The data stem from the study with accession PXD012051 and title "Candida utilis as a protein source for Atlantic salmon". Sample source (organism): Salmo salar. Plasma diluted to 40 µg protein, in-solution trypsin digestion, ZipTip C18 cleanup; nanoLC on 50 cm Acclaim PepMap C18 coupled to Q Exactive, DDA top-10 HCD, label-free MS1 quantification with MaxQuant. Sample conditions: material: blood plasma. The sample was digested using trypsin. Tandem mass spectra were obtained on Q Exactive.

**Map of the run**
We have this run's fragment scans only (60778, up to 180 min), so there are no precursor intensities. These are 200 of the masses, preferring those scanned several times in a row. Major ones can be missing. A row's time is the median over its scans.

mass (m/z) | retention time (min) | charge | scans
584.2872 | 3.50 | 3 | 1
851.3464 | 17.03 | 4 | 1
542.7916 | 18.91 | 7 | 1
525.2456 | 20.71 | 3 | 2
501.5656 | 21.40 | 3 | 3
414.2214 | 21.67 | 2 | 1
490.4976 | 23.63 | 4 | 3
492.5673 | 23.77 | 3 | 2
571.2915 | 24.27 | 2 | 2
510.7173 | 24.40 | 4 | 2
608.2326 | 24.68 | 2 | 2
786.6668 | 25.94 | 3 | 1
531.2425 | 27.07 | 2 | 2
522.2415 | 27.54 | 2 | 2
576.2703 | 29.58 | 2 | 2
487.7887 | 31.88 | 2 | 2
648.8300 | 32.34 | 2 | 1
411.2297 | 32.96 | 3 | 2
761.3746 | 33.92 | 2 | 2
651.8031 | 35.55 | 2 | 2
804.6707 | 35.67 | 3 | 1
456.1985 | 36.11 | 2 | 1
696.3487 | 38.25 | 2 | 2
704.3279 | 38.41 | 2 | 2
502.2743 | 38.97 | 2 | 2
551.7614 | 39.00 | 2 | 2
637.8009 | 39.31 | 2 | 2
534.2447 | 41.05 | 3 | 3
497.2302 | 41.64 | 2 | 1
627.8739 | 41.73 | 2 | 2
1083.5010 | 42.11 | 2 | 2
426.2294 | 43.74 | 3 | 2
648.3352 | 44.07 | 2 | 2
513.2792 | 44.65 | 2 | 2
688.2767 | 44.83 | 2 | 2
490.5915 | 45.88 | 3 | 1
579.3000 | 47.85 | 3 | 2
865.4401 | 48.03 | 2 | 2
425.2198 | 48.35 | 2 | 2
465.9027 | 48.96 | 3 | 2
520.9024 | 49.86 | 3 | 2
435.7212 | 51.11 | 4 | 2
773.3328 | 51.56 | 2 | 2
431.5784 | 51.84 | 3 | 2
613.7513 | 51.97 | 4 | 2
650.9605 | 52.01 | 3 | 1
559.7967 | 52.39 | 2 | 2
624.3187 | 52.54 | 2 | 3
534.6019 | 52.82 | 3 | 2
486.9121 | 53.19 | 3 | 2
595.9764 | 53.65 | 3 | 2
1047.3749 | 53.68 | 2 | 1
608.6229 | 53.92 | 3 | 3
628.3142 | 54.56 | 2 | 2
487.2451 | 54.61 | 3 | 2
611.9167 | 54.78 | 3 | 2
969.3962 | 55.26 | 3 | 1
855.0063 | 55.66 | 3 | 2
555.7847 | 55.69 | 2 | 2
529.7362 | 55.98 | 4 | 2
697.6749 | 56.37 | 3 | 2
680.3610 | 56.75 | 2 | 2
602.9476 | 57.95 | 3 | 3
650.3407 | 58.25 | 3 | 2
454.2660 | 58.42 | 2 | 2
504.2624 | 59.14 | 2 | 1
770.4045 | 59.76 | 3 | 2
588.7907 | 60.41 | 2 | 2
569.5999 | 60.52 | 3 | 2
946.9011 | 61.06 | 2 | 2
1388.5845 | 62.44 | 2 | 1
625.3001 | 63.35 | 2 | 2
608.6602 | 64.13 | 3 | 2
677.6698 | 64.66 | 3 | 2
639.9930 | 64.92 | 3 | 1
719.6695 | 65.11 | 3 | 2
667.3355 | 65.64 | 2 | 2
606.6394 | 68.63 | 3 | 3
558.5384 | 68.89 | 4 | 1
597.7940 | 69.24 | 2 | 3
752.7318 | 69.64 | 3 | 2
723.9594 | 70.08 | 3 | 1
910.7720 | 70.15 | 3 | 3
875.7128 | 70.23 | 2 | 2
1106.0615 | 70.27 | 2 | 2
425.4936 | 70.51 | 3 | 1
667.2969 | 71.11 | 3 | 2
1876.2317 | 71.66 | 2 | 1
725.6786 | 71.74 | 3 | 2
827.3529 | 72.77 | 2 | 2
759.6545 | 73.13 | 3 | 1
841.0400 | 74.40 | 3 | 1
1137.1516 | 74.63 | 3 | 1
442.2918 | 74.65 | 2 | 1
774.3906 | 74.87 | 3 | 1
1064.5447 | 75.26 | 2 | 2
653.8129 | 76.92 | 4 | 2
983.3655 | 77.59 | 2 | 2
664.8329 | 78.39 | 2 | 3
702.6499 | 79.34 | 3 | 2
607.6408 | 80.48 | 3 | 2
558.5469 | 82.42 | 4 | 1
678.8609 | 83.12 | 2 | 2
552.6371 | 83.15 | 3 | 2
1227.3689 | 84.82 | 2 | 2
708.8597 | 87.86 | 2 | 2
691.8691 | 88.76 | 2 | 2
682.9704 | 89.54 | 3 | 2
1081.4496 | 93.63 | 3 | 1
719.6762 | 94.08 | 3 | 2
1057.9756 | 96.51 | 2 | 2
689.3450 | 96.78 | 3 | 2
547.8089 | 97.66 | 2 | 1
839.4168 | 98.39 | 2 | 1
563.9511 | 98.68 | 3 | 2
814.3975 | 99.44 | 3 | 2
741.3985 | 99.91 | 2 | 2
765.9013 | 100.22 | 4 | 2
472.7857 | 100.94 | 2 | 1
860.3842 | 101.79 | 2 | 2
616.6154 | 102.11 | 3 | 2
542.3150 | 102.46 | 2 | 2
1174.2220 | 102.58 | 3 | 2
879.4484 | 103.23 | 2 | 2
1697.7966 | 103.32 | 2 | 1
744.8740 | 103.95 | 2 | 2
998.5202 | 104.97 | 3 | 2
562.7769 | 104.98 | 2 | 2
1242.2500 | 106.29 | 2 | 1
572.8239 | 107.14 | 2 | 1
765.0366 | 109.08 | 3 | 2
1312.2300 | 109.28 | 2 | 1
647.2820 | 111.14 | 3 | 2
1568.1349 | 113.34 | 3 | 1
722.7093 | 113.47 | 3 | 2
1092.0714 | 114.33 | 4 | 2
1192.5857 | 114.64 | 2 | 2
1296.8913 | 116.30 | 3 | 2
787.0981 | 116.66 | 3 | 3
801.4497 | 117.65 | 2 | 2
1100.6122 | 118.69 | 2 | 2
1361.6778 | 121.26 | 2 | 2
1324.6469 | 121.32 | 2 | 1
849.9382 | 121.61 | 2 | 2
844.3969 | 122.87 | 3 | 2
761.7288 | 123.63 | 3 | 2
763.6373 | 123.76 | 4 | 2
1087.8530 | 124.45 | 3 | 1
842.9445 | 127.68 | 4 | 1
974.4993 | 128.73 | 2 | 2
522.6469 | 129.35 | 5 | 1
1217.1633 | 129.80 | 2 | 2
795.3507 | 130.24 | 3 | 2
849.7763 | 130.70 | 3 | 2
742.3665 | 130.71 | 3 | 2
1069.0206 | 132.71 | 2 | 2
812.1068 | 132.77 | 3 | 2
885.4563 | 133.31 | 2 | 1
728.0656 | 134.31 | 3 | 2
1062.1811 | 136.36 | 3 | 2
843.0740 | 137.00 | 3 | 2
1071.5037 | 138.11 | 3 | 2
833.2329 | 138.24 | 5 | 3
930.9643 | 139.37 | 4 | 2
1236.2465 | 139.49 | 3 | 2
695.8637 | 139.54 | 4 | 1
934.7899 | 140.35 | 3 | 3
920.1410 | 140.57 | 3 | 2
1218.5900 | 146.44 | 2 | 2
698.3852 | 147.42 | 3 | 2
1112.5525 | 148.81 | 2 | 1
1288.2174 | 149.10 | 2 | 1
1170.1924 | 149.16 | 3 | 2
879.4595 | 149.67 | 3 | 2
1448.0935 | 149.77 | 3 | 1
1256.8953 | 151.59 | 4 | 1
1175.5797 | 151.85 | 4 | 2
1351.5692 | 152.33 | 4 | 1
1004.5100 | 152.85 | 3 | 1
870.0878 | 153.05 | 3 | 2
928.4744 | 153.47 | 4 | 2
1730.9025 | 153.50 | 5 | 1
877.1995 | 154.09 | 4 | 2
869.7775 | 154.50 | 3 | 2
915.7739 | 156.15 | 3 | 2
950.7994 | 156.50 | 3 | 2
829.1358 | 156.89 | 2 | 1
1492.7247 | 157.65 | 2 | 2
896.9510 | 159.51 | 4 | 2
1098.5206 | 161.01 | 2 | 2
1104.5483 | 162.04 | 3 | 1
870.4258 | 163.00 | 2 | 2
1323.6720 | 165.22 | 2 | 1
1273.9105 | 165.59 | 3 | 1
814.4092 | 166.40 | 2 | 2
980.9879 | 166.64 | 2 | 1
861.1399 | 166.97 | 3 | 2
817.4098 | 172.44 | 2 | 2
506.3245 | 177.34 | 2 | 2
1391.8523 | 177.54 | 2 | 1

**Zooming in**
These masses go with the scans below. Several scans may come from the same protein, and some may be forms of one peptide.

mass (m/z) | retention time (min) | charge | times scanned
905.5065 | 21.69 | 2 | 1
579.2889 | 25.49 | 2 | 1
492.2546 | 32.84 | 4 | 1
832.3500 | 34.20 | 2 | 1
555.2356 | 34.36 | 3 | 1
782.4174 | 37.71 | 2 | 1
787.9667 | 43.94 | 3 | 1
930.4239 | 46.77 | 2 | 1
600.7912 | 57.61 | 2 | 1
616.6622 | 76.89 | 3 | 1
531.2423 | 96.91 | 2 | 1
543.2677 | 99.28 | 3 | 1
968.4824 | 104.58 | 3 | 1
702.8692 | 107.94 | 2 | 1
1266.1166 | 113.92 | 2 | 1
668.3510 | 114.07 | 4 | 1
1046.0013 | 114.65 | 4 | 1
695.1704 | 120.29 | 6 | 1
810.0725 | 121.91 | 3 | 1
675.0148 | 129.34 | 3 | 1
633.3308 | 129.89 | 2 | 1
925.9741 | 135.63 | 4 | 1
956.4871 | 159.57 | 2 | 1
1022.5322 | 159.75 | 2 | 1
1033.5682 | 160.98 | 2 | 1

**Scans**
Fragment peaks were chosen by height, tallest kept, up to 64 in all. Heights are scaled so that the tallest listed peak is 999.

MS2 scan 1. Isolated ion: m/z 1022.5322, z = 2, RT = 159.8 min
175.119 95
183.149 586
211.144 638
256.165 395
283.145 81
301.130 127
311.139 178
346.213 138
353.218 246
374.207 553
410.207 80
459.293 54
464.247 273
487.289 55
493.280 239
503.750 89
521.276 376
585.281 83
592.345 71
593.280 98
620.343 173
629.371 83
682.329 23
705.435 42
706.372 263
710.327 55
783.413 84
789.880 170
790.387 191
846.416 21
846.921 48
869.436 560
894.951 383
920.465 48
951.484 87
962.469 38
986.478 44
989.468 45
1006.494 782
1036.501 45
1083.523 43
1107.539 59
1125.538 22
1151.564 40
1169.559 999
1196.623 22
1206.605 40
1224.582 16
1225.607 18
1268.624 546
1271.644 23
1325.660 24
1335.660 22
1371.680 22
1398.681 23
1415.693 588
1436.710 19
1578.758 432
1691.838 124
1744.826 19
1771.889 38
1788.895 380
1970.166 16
Annotation: [(175.119, "y1 +R"), (464.247, "y4 +TTS"), (706.372, "y6 +LE"), (869.436, "y7 +Y"), (1006.494, "y8 +H"), (503.750, "y8++"), (1169.559, "y9 +Y"), (585.281, "y9++"), (1268.624, "y10 +V"), (1415.693, "y11 +F"), (1578.758, "y12 +Y"), (789.880, "y12++"), (1691.838, "y13 +I"), (846.416, "y13++"), (1788.895, "y14 +P"), (894.951, "y14++"), (951.484, "y15++ +L"), (256.165, "b2 +(+43.01)-VL"), (353.218, "b3 +P"), (629.371, "b5 +IY"), (989.468, "y8-NH3"), (183.149, "int. LP-CO"), (211.144, "int. LP"), (283.145, "int. YF-CO"), (301.130, "int. YH"), (311.139, "int. YF"), (374.207, "int. PIY"), (410.207, "int. YFV"), (487.289, "int. LPIY"), (521.276, "int. PIYF"), (620.343, "int. PIYFV"), (790.387, "y12++ M+1")]
Best match: (+43.01)-VLPIYFVYHYLETTSR
Confidence: 80%

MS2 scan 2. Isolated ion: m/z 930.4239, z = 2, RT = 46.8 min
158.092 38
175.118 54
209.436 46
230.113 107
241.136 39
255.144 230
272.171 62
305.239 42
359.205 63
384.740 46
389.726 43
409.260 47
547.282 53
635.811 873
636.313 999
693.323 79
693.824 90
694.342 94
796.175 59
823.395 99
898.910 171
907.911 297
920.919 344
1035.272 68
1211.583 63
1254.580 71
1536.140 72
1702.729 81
Annotation: [(175.118, "y1 +R"), (272.171, "y2 +P"), (359.205, "y3 +S"), (547.282, "y5 +ST"), (823.395, "y7 +EF"), (635.811, "y11++"), (693.323, "y12++ +D"), (230.113, "b2 +TQ"), (158.092, "y1-NH3"), (255.144, "y2-NH3"), (636.313, "y11++ M+1"), (693.824, "y12++ M+1")]
Best match: TQNEDGSFREFSTSPR with an M+2 precursor
Confidence: 98%

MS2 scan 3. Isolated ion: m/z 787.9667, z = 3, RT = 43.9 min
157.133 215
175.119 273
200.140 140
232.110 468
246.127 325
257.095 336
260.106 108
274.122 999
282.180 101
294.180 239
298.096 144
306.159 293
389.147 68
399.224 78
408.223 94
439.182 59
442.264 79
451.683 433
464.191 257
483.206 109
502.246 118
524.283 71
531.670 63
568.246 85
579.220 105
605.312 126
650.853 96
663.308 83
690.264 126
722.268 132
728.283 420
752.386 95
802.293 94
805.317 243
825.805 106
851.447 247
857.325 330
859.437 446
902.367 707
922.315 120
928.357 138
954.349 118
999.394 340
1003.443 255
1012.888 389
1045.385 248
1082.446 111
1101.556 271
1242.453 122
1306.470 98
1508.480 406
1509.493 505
Annotation: [(294.180, "y2 +FK"), (408.223, "y3 +N"), (568.246, "y4 +C(+57.02)"), (728.283, "y5 +C(+57.02)"), (857.325, "y6 +E"), (928.357, "y7 +A"), (999.394, "y8 +A"), (1306.470, "y10 +C(+57.02)M(+15.99)"), (722.268, "y11++ +H"), (802.293, "y12++ +C(+57.02)"), (274.122, "b2 +LC(+57.02)"), (690.264, "y11-CH4SO++"), (922.315, "y14-NH3++"), (246.127, "a2"), (389.147, "int. C(+57.02)VE")]
Best match: LC(+57.02)VEEQC(+57.02)HC(+57.02)M(+15.99)AAEC(+57.02)C(+57.02)NFK
Confidence: 99%

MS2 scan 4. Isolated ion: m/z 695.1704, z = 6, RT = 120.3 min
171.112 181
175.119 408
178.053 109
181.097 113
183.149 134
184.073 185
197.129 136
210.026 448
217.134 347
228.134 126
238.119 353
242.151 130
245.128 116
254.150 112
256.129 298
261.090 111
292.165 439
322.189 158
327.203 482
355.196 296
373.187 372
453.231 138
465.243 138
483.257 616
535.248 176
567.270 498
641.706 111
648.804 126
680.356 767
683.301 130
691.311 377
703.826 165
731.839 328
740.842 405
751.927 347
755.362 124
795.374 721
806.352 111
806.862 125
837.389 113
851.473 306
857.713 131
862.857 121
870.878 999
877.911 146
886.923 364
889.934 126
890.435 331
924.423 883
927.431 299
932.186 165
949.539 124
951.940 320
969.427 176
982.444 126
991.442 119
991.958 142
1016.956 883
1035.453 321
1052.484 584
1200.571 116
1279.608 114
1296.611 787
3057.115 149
Annotation: [(175.119, "y1 +R"), (322.189, "y2 +F"), (453.231, "y3 +M"), (567.270, "y4 +N"), (680.356, "y5 +L"), (795.374, "y6 +D"), (924.423, "y7 +E"), (1052.484, "y8 +Q"), (1296.611, "y10 +PF"), (648.804, "y10++"), (889.934, "y15++"), (292.165, "b2 +YK"), (837.389, "b15++"), (886.923, "b16++ +V"), (1016.956, "b18++ +ME"), (1035.453, "y8-NH3"), (703.826, "y11-H2O++"), (877.911, "b16-H2O++"), (217.134, "int. PF-CO"), (228.134, "int. VQ"), (238.119, "int. PTG-H2O"), (242.151, "int. IQ"), (245.128, "int. PF"), (256.129, "int. PTG"), (261.090, "int. ME"), (355.196, "int. PTGV"), (373.187, "int. QPF"), (483.257, "int. PTGVQ"), (890.435, "y15++ M+1")]
Best match: YKPPPN(+0.98)EAFTDSSHTVMEIQLPTGVQPFQEDLNMFR with an M+1 precursor
Confidence: 70%
Competing matches: YKPPPNEAFTDSSHTVMEIQLPTGVQPFQEDLNMFR with an M+2 precursor (15%)

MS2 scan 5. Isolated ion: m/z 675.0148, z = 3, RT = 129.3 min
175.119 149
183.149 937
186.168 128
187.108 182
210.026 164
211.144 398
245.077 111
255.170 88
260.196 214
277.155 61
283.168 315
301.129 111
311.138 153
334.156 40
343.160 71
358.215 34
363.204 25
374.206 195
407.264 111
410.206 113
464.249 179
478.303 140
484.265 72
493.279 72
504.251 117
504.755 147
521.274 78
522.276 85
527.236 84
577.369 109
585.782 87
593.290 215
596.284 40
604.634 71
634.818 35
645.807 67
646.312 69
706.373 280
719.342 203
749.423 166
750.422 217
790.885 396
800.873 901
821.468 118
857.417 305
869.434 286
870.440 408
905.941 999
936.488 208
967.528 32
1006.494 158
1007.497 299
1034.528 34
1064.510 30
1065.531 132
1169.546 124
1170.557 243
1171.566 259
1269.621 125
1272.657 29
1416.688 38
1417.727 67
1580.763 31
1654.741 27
Annotation: none
Best match: not identified

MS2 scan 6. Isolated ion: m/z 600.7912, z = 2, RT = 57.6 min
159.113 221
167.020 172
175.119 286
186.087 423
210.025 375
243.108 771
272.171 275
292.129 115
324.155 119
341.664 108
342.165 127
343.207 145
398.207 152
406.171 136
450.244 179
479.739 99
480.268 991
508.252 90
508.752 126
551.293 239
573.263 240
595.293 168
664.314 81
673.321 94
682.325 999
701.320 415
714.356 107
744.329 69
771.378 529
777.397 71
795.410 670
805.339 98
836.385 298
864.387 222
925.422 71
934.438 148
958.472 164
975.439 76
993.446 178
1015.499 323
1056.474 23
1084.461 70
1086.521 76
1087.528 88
Annotation: [(175.119, "y1 +R"), (272.171, "y2 +P"), (343.207, "y3 +A"), (480.268, "y4 +H"), (595.293, "y5 +D"), (682.325, "y6 +S"), (341.664, "y6++"), (795.410, "y7 +I"), (398.207, "y7++"), (958.472, "y8 +Y"), (479.739, "y8++"), (1015.499, "y9 +G"), (508.252, "y9++"), (1086.521, "y10 +A"), (186.087, "b2 +(+43.01)-AA"), (243.108, "b3 +G"), (406.171, "b4 +Y"), (664.314, "y6-H2O"), (777.397, "y7-H2O"), (292.129, "int. AGY"), (1087.528, "y10 M+1")]
Best match: (+43.01)-AAGYISDHAPR
Confidence: 90%

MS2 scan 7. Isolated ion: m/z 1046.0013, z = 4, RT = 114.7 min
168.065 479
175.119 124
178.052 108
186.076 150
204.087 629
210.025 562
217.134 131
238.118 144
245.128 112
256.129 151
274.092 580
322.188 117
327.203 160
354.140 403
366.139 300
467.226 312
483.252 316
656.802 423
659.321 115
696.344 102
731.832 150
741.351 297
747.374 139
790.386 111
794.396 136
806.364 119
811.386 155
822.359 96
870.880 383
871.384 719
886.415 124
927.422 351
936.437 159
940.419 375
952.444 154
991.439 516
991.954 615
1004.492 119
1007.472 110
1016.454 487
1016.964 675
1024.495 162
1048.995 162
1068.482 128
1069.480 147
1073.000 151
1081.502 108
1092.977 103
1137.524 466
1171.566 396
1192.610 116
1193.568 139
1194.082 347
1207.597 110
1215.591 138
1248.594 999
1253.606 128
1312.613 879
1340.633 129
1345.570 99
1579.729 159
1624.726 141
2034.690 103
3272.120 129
Annotation: [(175.119, "y1 +R"), (322.188, "y2 +F"), (696.344, "y5 +LNM(+15.99)"), (811.386, "y6 +D"), (940.419, "y7 +E"), (1068.482, "y8 +Q"), (1312.613, "y10 +PF"), (656.802, "y10++"), (886.415, "b16++"), (1016.454, "b18++ +ME"), (1073.000, "b19++ +I"), (1193.568, "b21++ +QL"), (747.374, "y6-CH4SO"), (1248.594, "y10-CH4SO"), (1579.729, "y13-NH3"), (1007.472, "b18-H2O++"), (238.118, "int. PTG-H2O"), (256.129, "int. PTG"), (483.252, "int. PTGVQ"), (1016.964, "b18++ M+1"), (1069.480, "y8 M+1")]
Best match: YKPPPNEAFTDSSHTVMEIQLPTGVQPFQEDLNM(+15.99)FR with an M+1 precursor
Confidence: 80%
Competing matches: YKPPPNEAFTDSSHTVMEIQ(+0.98)LPTGVQPFQEDLNM(+15.99)FR (5%)

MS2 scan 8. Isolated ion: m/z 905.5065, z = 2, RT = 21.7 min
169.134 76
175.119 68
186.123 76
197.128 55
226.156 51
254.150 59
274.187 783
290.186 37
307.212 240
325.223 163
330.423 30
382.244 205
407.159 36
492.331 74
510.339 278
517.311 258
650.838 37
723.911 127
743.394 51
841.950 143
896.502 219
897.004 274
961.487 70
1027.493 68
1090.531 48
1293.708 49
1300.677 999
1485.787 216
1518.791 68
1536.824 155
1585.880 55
Annotation: [(175.119, "y1 +R"), (274.187, "y2 +V"), (517.311, "y4 +KD"), (961.487, "y8"), (1090.531, "y9 +E"), (1300.677, "y11 +PI"), (650.838, "y11++"), (1485.787, "y13 +GK"), (743.394, "y13++"), (226.156, "b2 +KP"), (325.223, "b3 +V"), (382.244, "b4 +G"), (510.339, "b5 +K"), (1293.708, "b12"), (1536.824, "b14 +KD"), (307.212, "b3-H2O"), (492.331, "b5-H2O"), (1518.791, "b14-H2O"), (896.502, "precursor-H2O++"), (897.004, "precursor-NH3++"), (169.134, "int. PV-CO"), (186.123, "int. GK"), (197.128, "int. PV"), (254.150, "int. PVG")]
Best match: KPVGKPIEVTEDKDVR
Confidence: 99%

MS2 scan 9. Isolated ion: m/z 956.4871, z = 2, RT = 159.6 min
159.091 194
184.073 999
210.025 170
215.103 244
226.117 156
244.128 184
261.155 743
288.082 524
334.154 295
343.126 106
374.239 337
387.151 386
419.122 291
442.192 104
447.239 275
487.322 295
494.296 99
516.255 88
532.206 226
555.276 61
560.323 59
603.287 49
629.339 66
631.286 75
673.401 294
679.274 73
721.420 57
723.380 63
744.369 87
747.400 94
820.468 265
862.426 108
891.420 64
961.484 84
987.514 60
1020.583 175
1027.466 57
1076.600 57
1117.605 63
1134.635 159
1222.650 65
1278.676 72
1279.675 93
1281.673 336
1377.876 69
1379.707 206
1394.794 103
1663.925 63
Annotation: [(261.155, "y2 +NK"), (374.239, "y3 +I"), (487.322, "y4 +L"), (673.401, "y5 +W"), (820.468, "y6 +F"), (1020.583, "y8 +SI"), (1134.635, "y9 +N"), (1394.794, "y11 +LF"), (215.103, "b2 +VD"), (387.151, "b4 +GD"), (631.286, "b6 +ML"), (1117.605, "y9-NH3"), (244.128, "a3"), (288.082, "int. DGD"), (419.122, "int. DGDM"), (447.239, "int. IFW"), (560.323, "int. IFWL"), (159.091, "imm. W")]
Best match: VDGDMLFNSIFWLINK
Confidence: 99%

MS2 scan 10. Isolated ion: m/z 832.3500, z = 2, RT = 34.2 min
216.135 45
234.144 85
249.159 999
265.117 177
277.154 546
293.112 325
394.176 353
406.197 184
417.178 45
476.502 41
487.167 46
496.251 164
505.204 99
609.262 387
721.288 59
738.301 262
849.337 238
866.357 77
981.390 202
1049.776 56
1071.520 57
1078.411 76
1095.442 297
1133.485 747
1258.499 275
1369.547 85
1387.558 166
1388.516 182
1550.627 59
Annotation: [(234.144, "y2 +SK"), (394.176, "y3 +C(+57.02)"), (609.262, "y5 +SQ"), (738.301, "y6 +E"), (866.357, "y7 +Q"), (981.390, "y8 +D"), (1095.442, "y9 +N"), (1258.499, "y10 +Y"), (1387.558, "y11 +E"), (1550.627, "y12 +Y"), (277.154, "b2 +IY"), (406.197, "b3 +E"), (216.135, "y2-H2O"), (505.204, "y4-NH3"), (721.288, "y6-NH3"), (849.337, "y7-NH3"), (1078.411, "y9-NH3"), (1369.547, "y11-H2O"), (249.159, "a2"), (265.117, "int. YE-CO"), (293.112, "int. YE")]
Best match: IYEYNDQESQC(+57.02)SK
Confidence: 99%

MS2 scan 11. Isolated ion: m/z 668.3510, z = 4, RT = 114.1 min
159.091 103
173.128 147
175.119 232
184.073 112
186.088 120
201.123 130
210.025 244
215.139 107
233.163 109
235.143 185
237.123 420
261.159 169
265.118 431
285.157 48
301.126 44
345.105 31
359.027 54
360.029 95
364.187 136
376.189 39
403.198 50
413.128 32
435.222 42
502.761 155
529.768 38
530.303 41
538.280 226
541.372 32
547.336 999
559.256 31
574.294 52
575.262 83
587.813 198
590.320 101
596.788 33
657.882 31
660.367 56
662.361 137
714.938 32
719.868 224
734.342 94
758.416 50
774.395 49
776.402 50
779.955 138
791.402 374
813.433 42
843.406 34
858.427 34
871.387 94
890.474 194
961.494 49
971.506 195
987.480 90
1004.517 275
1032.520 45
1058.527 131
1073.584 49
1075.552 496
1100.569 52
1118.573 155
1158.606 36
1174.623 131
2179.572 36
Annotation: [(175.119, "y1 +R"), (547.336, "y4 +PFK"), (662.361, "y5 +D"), (791.402, "y6 +E"), (890.474, "y7 +V"), (1004.517, "y8 +N"), (502.761, "y8++"), (1075.552, "y9 +A"), (538.280, "y9++"), (1174.623, "y10 +V"), (587.813, "y10++"), (719.868, "y12++ +TY"), (541.372, "b5"), (971.506, "b9"), (1118.573, "b10 +F"), (530.303, "y4-NH3"), (987.480, "y8-NH3"), (1058.527, "y9-NH3"), (529.768, "y9-NH3++"), (1100.569, "b10-H2O"), (173.128, "int. SI-CO"), (186.088, "int. AN"), (201.123, "int. SI"), (215.139, "int. IT"), (233.163, "int. FI-CO"), (237.123, "int. TY-CO"), (261.159, "int. FI"), (265.118, "int. TY"), (285.157, "int. VAN"), (364.187, "int. TYV"), (376.189, "int. DFI"), (435.222, "int. TYVA")]
Best match: IKSIVEEGDFITYVANVEDPFKR with an M+1 precursor
Confidence: 99%

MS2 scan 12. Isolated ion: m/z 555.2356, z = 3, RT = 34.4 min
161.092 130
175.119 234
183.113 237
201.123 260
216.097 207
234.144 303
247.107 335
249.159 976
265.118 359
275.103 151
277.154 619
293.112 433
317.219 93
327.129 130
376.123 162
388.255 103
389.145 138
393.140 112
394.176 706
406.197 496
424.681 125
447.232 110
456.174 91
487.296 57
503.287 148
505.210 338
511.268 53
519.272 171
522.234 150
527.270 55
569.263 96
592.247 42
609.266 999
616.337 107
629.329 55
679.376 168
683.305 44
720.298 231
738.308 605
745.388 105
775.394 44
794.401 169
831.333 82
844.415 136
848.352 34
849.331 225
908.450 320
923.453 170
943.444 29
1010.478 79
Same neutral mass as scan 10, at another charge and at about the same time. Recurring here: scan 10's b2, b3, y2, y3, y5 and y6.
Annotation: [(234.144, "y2 +SK"), (394.176, "y3 +C(+57.02)"), (522.234, "y4 +Q"), (609.266, "y5 +S"), (738.308, "y6 +E"), (277.154, "b2 +IY"), (406.197, "b3 +E"), (569.263, "b4 +Y"), (683.305, "b5 +N"), (505.210, "y4-NH3"), (720.298, "y6-H2O"), (848.352, "y7-H2O"), (424.681, "y7-H2O++"), (249.159, "a2"), (216.097, "int. SQ"), (265.118, "int. YE-CO"), (275.103, "int. YE-H2O"), (293.112, "int. YE"), (393.140, "int. YND"), (456.174, "int. YEY")]
Best match: IYEYNDQESQC(+57.02)SK
Confidence: 99%

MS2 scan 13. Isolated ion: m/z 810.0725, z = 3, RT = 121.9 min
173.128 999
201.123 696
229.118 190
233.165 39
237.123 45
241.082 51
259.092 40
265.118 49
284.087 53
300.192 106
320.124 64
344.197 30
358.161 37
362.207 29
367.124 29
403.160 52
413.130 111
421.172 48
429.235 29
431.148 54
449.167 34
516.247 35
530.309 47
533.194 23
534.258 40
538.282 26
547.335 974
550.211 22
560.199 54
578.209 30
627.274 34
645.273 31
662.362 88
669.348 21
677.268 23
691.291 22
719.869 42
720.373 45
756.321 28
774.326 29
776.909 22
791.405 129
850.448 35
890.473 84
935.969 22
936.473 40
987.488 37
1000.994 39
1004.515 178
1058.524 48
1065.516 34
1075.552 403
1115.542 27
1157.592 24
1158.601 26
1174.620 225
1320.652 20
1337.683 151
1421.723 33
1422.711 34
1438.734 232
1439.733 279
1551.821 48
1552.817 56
Annotation: [(547.335, "y4"), (662.362, "y5 +D"), (791.405, "y6 +E"), (890.473, "y7 +V"), (1004.515, "y8 +N"), (1075.552, "y9 +A"), (538.282, "y9++"), (1174.620, "y10 +V"), (1337.683, "y11 +Y"), (669.348, "y11++"), (1438.734, "y12 +T"), (719.869, "y12++"), (1551.821, "y13 +I"), (935.969, "y16++ +GDF"), (201.123, "b2 +SI"), (300.192, "b3 +V"), (429.235, "b4 +E"), (530.309, "y4-NH3"), (987.488, "y8-NH3"), (1058.524, "y9-NH3"), (1157.592, "y10-NH3"), (1320.652, "y11-NH3"), (173.128, "a2"), (229.118, "int. VE"), (237.123, "int. TY-CO"), (241.082, "int. EE-H2O"), (259.092, "int. EE"), (265.118, "int. TY"), (320.124, "int. GDF"), (344.197, "int. FIT-H2O"), (358.161, "int. VEE"), (362.207, "int. FIT"), (449.167, "int. EGDF"), (720.373, "y12++ M+1"), (936.473, "y16++ M+1"), (1158.601, "y10-NH3 M+1"), (1439.733, "y12 M+1"), (1552.817, "y13 M+1")]
Best match: SIVEEGDFITYVANVEDPFKR
Confidence: 99%

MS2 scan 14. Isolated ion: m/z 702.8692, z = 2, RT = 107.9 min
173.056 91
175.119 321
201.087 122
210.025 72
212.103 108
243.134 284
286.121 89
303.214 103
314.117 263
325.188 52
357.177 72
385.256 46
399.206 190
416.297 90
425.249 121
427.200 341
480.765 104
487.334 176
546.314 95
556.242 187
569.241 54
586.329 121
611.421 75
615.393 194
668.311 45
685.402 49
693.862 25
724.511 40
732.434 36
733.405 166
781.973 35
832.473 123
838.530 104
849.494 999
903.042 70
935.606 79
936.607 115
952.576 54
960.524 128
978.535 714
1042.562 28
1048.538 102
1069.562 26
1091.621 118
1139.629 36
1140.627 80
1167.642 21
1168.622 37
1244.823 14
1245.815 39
Annotation: [(175.119, "y1 +R"), (303.214, "y2 +K"), (416.297, "y3 +L"), (487.334, "y4 +A"), (615.393, "y5 +Q"), (849.494, "y7 +FS"), (425.249, "y7++"), (978.535, "y8 +E"), (1091.621, "y9 +L"), (546.314, "y9++"), (314.117, "b3 +C(+39.99)GL"), (427.200, "b4 +L"), (556.242, "b5 +E"), (685.402, "y6-NH3"), (832.473, "y7-NH3"), (960.524, "y8-H2O"), (480.765, "y8-H2O++"), (286.121, "a3"), (399.206, "a4"), (693.862, "precursor-H2O++"), (243.134, "int. LE")]
Best match: C(+39.99)GLLEFSQALKR
Confidence: 70%

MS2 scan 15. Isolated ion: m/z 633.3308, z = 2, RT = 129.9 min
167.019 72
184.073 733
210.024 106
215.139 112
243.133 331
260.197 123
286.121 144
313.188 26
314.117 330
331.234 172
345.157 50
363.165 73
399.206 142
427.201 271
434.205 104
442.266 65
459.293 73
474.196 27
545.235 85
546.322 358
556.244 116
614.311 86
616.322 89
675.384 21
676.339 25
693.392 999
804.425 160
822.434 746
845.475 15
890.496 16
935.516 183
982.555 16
Annotation: [(260.197, "y2 +LK"), (331.234, "y3 +A"), (459.293, "y4 +Q"), (546.322, "y5 +S"), (693.392, "y6 +F"), (822.434, "y7 +E"), (935.516, "y8 +L"), (442.266, "y4-NH3"), (675.384, "y6-H2O"), (804.425, "y7-H2O"), (215.139, "int. LE-CO"), (243.133, "int. LE"), (313.188, "int. QAL"), (345.157, "int. FSQ-H2O"), (363.165, "int. FSQ"), (434.205, "int. FSQA")]
Best match: C(+57.02)GLLEFSQALK
Confidence: 99%

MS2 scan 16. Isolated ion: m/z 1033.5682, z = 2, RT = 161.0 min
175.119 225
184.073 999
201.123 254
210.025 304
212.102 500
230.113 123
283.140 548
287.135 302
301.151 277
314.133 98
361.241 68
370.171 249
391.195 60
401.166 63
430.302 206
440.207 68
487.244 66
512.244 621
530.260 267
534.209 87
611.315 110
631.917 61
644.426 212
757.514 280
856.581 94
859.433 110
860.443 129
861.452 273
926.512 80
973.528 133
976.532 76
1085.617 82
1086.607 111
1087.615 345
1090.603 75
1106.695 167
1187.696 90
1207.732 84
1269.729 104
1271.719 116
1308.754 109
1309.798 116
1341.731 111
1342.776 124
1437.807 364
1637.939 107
Annotation: [(430.302, "y4"), (644.426, "y6 +LT"), (757.514, "y7 +L"), (856.581, "y8 +V"), (1106.695, "y10 +SY"), (1207.732, "y11 +T"), (1308.754, "y12 +T"), (1437.807, "y13 +E"), (1637.939, "y15 +TV"), (230.113, "b2 +(+43.01)-VS"), (301.151, "b3 +A"), (530.260, "b5 +QT"), (212.102, "b2-H2O"), (283.140, "b3-H2O"), (512.244, "b5-H2O"), (611.315, "b6-H2O"), (201.123, "int. TV"), (287.135, "int. SAQ")]
Best match: (+43.01)-VSAQTVETTSYVLLTGLIK
Confidence: 85%

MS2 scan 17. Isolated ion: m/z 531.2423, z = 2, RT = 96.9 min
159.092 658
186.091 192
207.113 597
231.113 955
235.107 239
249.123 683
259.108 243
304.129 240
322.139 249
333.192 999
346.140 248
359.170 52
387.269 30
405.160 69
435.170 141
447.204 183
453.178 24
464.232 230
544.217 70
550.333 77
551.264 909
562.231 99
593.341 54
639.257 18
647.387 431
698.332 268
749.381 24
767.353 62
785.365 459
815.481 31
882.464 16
Annotation: [(333.192, "y2 +WK"), (464.232, "y3 +M"), (551.264, "y4 +S"), (698.332, "y5 +F"), (785.365, "y6 +S"), (447.204, "y3-NH3"), (767.353, "y6-H2O"), (259.108, "b2-H2O"), (346.140, "b3-H2O"), (249.123, "a2"), (207.113, "int. FS-CO"), (235.107, "int. FS"), (304.129, "int. SFS-H2O"), (322.139, "int. SFS"), (405.160, "int. SMW"), (453.178, "int. SFSM"), (159.092, "imm. W")]
Best match: EFSFSMWK
Confidence: 99%

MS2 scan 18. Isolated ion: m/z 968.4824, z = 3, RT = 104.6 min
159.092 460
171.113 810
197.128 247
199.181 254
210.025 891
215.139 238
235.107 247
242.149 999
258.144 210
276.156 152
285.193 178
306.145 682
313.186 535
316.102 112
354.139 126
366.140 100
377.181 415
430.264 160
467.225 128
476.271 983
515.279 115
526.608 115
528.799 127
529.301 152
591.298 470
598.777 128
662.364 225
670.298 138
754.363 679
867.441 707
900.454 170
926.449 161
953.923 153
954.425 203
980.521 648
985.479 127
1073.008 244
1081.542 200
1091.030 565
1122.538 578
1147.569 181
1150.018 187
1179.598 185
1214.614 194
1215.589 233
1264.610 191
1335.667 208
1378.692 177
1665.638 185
Annotation: [(276.156, "y2 +EK"), (476.271, "y4 +SL"), (591.298, "y5 +D"), (754.363, "y6 +Y"), (867.441, "y7 +L"), (980.521, "y8 +I"), (900.454, "y15++"), (1122.538, "y19++"), (1214.614, "y21++ +AL"), (171.113, "b2 +AV"), (242.149, "b3 +A"), (313.186, "b4 +A"), (258.144, "y2-H2O"), (285.193, "a4"), (197.128, "int. LT-H2O"), (215.139, "int. LT"), (235.107, "int. AY"), (306.145, "int. AAY"), (377.181, "int. AAYA")]
Best match: AVAAYALTLDDRDSM(+15.99)QSVILYDSLEK
Confidence: 90%

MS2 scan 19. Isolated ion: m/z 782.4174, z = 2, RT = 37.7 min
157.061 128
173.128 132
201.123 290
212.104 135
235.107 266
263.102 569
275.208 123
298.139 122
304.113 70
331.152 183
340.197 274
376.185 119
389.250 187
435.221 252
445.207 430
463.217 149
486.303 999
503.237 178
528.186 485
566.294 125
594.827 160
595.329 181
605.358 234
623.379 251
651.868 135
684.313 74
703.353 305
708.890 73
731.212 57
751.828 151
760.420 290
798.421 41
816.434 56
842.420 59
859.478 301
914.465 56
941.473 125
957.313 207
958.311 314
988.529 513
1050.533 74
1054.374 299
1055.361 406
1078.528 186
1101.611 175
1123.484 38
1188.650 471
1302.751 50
Annotation: [(275.208, "y2 +KK"), (389.250, "y3 +N"), (486.303, "y4 +P"), (760.420, "y6 +HH"), (859.478, "y7 +V"), (988.529, "y8 +E"), (1101.611, "y9 +I"), (1188.650, "y10 +S"), (594.827, "y10++"), (708.890, "y12++ +DI"), (263.102, "b2 +FD"), (376.185, "b3 +I"), (463.217, "b4 +S"), (941.473, "b8"), (1078.528, "b9 +H"), (445.207, "b4-H2O"), (235.107, "a2"), (435.221, "a4"), (1050.533, "a9"), (173.128, "int. IS-CO"), (201.123, "int. IS"), (212.104, "int. PN"), (340.197, "int. PNK"), (503.237, "int. EVHH"), (595.329, "y10++ M+1")]
Best match: FDISIEVHHPNKK
Confidence: 99%

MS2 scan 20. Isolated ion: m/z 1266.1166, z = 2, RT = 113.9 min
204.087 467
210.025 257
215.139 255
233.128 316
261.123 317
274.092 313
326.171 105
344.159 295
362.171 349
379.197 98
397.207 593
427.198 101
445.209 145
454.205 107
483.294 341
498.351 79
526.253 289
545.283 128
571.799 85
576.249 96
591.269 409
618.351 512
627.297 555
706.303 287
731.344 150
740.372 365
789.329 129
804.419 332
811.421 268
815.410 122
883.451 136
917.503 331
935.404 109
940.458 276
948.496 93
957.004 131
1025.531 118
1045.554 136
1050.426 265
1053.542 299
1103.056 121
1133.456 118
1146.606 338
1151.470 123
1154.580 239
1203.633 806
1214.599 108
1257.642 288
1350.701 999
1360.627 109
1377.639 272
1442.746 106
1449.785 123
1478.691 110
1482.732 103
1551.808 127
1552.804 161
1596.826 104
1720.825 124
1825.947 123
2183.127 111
Annotation: [(397.207, "y3 +YSK"), (526.253, "y4 +E"), (627.297, "y5 +T"), (740.372, "y6 +L"), (811.421, "y7 +A"), (940.458, "y8 +E"), (1053.542, "y9 +L"), (1154.580, "y10 +T"), (1596.826, "y14"), (1825.947, "y16 +TQ"), (957.004, "y17++ +S"), (1025.531, "y18++ +H"), (706.303, "b7"), (935.404, "b9 +TQ"), (1050.426, "b10 +D"), (1151.470, "b11 +T"), (576.249, "b11++"), (1377.639, "b13 +IL"), (1478.691, "b14 +T"), (1720.825, "b16 +LE"), (379.197, "y3-H2O"), (948.496, "y17-NH3++"), (789.329, "b8-H2O"), (1133.456, "b11-H2O"), (1360.627, "b13-NH3"), (731.344, "b14-NH3++"), (454.205, "int. HSTQ")]
Best match: YGGGFHSTQDTILTLEALTEYSK
Confidence: 99%

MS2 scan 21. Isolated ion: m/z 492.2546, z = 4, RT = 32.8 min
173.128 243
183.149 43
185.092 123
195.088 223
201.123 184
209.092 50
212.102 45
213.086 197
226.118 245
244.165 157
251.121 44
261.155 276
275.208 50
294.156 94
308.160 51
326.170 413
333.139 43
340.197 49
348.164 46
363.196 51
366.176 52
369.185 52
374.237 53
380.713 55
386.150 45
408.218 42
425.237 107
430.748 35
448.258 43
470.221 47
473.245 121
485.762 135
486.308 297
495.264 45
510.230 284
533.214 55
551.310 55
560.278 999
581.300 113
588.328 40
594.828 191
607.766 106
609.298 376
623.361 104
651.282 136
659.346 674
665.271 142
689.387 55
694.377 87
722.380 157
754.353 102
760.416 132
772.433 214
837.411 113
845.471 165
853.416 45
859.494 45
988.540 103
Compared with scan 19, this peptide measures about 402.17 Da heavier. The peaks in common include scan 19's y2, y4, y6, y7, y8 and y10++. Shifted by that mass: scan 19's b2 to 665.271 (b5 here).
Annotation: [(275.208, "y2 +KK"), (486.308, "y4 +PN"), (623.361, "y5 +H"), (760.416, "y6 +H"), (380.713, "y6++"), (859.494, "y7 +V"), (988.540, "y8 +E"), (551.310, "y9++ +I"), (594.828, "y10++ +S"), (665.271, "b5"), (333.139, "b5++"), (485.762, "y8-H2O++"), (386.150, "b3-NH3"), (533.214, "b4-NH3")]
Best match: NC(+57.02)KFDISIEVHHPNKK
Confidence: 99%
Likely interfering peptide: HGVTDVLNK, 2+, precursor 491.77. Ions: b2 195.088, y2 261.155, b3 294.156, y3 374.237, b5 510.230, b6 609.298, y6 689.387, b7 722.380, y8 845.471

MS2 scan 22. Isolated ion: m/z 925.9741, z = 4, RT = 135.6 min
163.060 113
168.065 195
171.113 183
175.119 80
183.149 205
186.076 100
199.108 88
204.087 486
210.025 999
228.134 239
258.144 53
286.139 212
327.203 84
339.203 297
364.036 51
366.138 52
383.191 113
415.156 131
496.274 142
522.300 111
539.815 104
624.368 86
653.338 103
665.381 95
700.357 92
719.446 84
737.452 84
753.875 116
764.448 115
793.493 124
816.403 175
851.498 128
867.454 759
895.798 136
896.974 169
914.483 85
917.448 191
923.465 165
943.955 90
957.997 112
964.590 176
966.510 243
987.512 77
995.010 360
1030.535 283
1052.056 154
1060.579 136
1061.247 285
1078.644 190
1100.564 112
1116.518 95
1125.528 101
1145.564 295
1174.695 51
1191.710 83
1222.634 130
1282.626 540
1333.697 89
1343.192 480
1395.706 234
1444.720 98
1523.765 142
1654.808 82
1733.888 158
Annotation: none
Best match: unidentified

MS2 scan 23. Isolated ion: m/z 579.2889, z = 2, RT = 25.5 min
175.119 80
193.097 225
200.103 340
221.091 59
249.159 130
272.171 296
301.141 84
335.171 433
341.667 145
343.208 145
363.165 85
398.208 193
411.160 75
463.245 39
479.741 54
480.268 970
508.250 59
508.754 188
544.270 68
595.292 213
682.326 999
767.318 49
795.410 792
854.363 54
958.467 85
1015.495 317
Relative to scan 6, the neutral mass is about 43.00 Da lighter. Shared peaks include that scan's y6, y6++, y7, y7++, y8, y8++, y9 and y9++. Moved by the same mass: scan 6's b3 to 200.103, b4 to 363.165.
Annotation: [(175.119, "y1 +R"), (272.171, "y2 +P"), (343.208, "y3 +A"), (480.268, "y4 +H"), (595.292, "y5 +D"), (682.326, "y6 +S"), (341.667, "y6++"), (795.410, "y7 +I"), (398.208, "y7++"), (958.467, "y8 +Y"), (479.741, "y8++"), (1015.495, "y9 +G"), (508.250, "y9++"), (200.103, "b3 +AAG"), (363.165, "b4 +Y"), (463.245, "y4-NH3"), (335.171, "a4"), (193.097, "int. GY-CO"), (221.091, "int. GY"), (411.160, "int. SDHA")]
Best match: AAGYISDHAPR
Confidence: 99%

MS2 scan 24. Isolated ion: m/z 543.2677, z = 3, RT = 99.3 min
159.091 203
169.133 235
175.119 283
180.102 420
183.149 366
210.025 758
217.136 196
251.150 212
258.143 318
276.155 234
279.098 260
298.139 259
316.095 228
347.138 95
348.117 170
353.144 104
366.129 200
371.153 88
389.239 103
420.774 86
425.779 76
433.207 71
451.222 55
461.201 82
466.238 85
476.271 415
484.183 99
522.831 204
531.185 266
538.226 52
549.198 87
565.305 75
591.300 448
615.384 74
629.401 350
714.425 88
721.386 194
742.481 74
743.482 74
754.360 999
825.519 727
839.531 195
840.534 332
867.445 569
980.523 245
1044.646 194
Compared with scan 18, the neutral mass is about 1275.64 Da lighter. Recurring here: that scan's y2, y4, y5, y6, y7 and y8.
Annotation: [(276.155, "y2 +EK"), (389.239, "y3 +L"), (476.271, "y4 +S"), (591.300, "y5 +D"), (754.360, "y6 +Y"), (867.445, "y7 +L"), (980.523, "y8 +I"), (549.198, "b5"), (258.143, "y2-H2O"), (316.095, "b3-H2O"), (531.185, "b5-H2O"), (347.138, "int. SMQ"), (348.117, "int. YDS-H2O"), (366.129, "int. YDS")]
Best match: DSMQSVILYDSLEK
Confidence: 99%

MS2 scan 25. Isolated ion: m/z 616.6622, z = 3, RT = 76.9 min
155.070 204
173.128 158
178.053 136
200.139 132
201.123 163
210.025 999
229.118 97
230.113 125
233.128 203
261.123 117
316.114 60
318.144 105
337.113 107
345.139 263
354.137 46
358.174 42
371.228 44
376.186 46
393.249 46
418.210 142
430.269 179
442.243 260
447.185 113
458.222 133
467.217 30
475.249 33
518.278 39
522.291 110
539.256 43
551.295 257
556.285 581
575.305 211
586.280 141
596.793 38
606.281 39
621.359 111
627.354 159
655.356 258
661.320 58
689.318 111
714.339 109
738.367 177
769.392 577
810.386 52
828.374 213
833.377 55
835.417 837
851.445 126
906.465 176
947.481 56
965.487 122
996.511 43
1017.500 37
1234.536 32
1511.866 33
Annotation: [(393.249, "y3 +FVK"), (522.291, "y4 +E"), (621.359, "y5 +V"), (851.445, "y7 +TE"), (965.487, "y8 +N"), (442.243, "b4"), (556.285, "b5 +N"), (655.356, "b6 +V"), (769.392, "b7 +N"), (996.511, "b9 +IN"), (947.481, "y8-H2O"), (539.256, "b5-NH3"), (627.354, "a6"), (345.139, "int. NTE"), (358.174, "int. VEF-H2O"), (376.186, "int. VEF"), (458.222, "int. INTE")]
Best match: RGLDNVNINTEVEFVK with an M+1 precursor
Confidence: 99%

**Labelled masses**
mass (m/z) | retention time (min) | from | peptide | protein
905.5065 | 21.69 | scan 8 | KPVGKPIEVTEDKDVR | Complement C5 isoform X1 (A0A1S3PRG9)
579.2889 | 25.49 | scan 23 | AAGYISDHAPR | Complement C5 isoform X1 (A0A1S3PRG9)
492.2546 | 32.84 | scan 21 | NC(+57.02)KFDISIEVHHPNKK | Complement C5 isoform X1 (A0A1S3PRG9)
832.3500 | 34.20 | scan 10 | IYEYNDQESQC(+57.02)SK | Complement C5 isoform X1 (A0A1S3PRG9)
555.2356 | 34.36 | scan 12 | IYEYNDQESQC(+57.02)SK | Complement C5 isoform X1 (A0A1S3PRG9)
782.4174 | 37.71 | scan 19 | FDISIEVHHPNKK | Complement C5 isoform X1 (A0A1S3PRG9)
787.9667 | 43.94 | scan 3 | LC(+57.02)VEEQC(+57.02)HC(+57.02)M(+15.99)AAEC(+57.02)C(+57.02)NFK | Complement C5 isoform X1 (A0A1S3PRG9)
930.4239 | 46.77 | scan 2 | TQNEDGSFREFSTSPR with an M+2 precursor | Complement C5 isoform X1 (A0A1S3PRG9)
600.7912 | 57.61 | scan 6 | (+43.01)-AAGYISDHAPR | Complement C5 isoform X1 (A0A1S3PRG9)
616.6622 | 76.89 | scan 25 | RGLDNVNINTEVEFVK with an M+1 precursor | Complement C5 isoform X1 (A0A1S3PRG9)
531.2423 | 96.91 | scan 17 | EFSFSMWK | Complement C5 isoform X1 (A0A1S3PRG9)
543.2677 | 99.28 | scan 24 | DSMQSVILYDSLEK | Complement C5 isoform X1 (A0A1S3PRG9)
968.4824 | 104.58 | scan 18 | AVAAYALTLDDRDSM(+15.99)QSVILYDSLEK | Complement C5 isoform X1 (A0A1S3PRG9)
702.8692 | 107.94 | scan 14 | C(+39.99)GLLEFSQALKR (uncertain) | Complement C5 isoform X1 (A0A1S3PRG9), if the peptide is right
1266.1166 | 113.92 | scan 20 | YGGGFHSTQDTILTLEALTEYSK | Complement C5 isoform X1 (A0A1S3PRG9)
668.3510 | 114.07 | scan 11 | IKSIVEEGDFITYVANVEDPFKR with an M+1 precursor | Complement C5 isoform X1 (A0A1S3PRG9)
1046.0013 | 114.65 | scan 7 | YKPPPNEAFTDSSHTVMEIQLPTGVQPFQEDLNM(+15.99)FR with an M+1 precursor (uncertain) | Complement C5 isoform X1 (A0A1S3PRG9)
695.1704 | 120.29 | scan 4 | YKPPPN(+0.98)EAFTDSSHTVMEIQLPTGVQPFQEDLNMFR with an M+1 precursor (uncertain) | Complement C5 isoform X1 (A0A1S3PRG9)
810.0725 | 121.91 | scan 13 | SIVEEGDFITYVANVEDPFKR | Complement C5 isoform X1 (A0A1S3PRG9)
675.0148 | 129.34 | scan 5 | unknown | -
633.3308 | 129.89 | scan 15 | C(+57.02)GLLEFSQALK | Complement C5 isoform X1 (A0A1S3PRG9)
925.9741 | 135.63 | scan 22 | unknown | -
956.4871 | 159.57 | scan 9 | VDGDMLFNSIFWLINK | Complement C5 isoform X1 (A0A1S3PRG9)
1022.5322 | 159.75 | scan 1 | (+43.01)-VLPIYFVYHYLETTSR (uncertain) | Complement C5 isoform X1 (A0A1S3PRG9), if the peptide is right
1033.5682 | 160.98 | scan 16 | (+43.01)-VSAQTVETTSYVLLTGLIK | Complement C5 isoform X1 (A0A1S3PRG9)

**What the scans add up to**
- Scans 2, 3, 4, 6, 7, 8, 9, 10, 11, 12, 13, 15, 16, 17, 18, 19, 20, 21, 23, 24 and 25: 18 peptides of Complement C5 isoform X1 (c5, A0A1S3PRG9). These scans cover residues 1079-1086, 1111-1142, 1174-1184, 1186-1196, 1204-1229, 1258-1276, 1295-1317, 1348-1363, 1390-1405, 1422-1457, 1509-1521, 1534-1551 and 1580-1617 of its 1692 residues. Scans 1 and 14 may belong here too.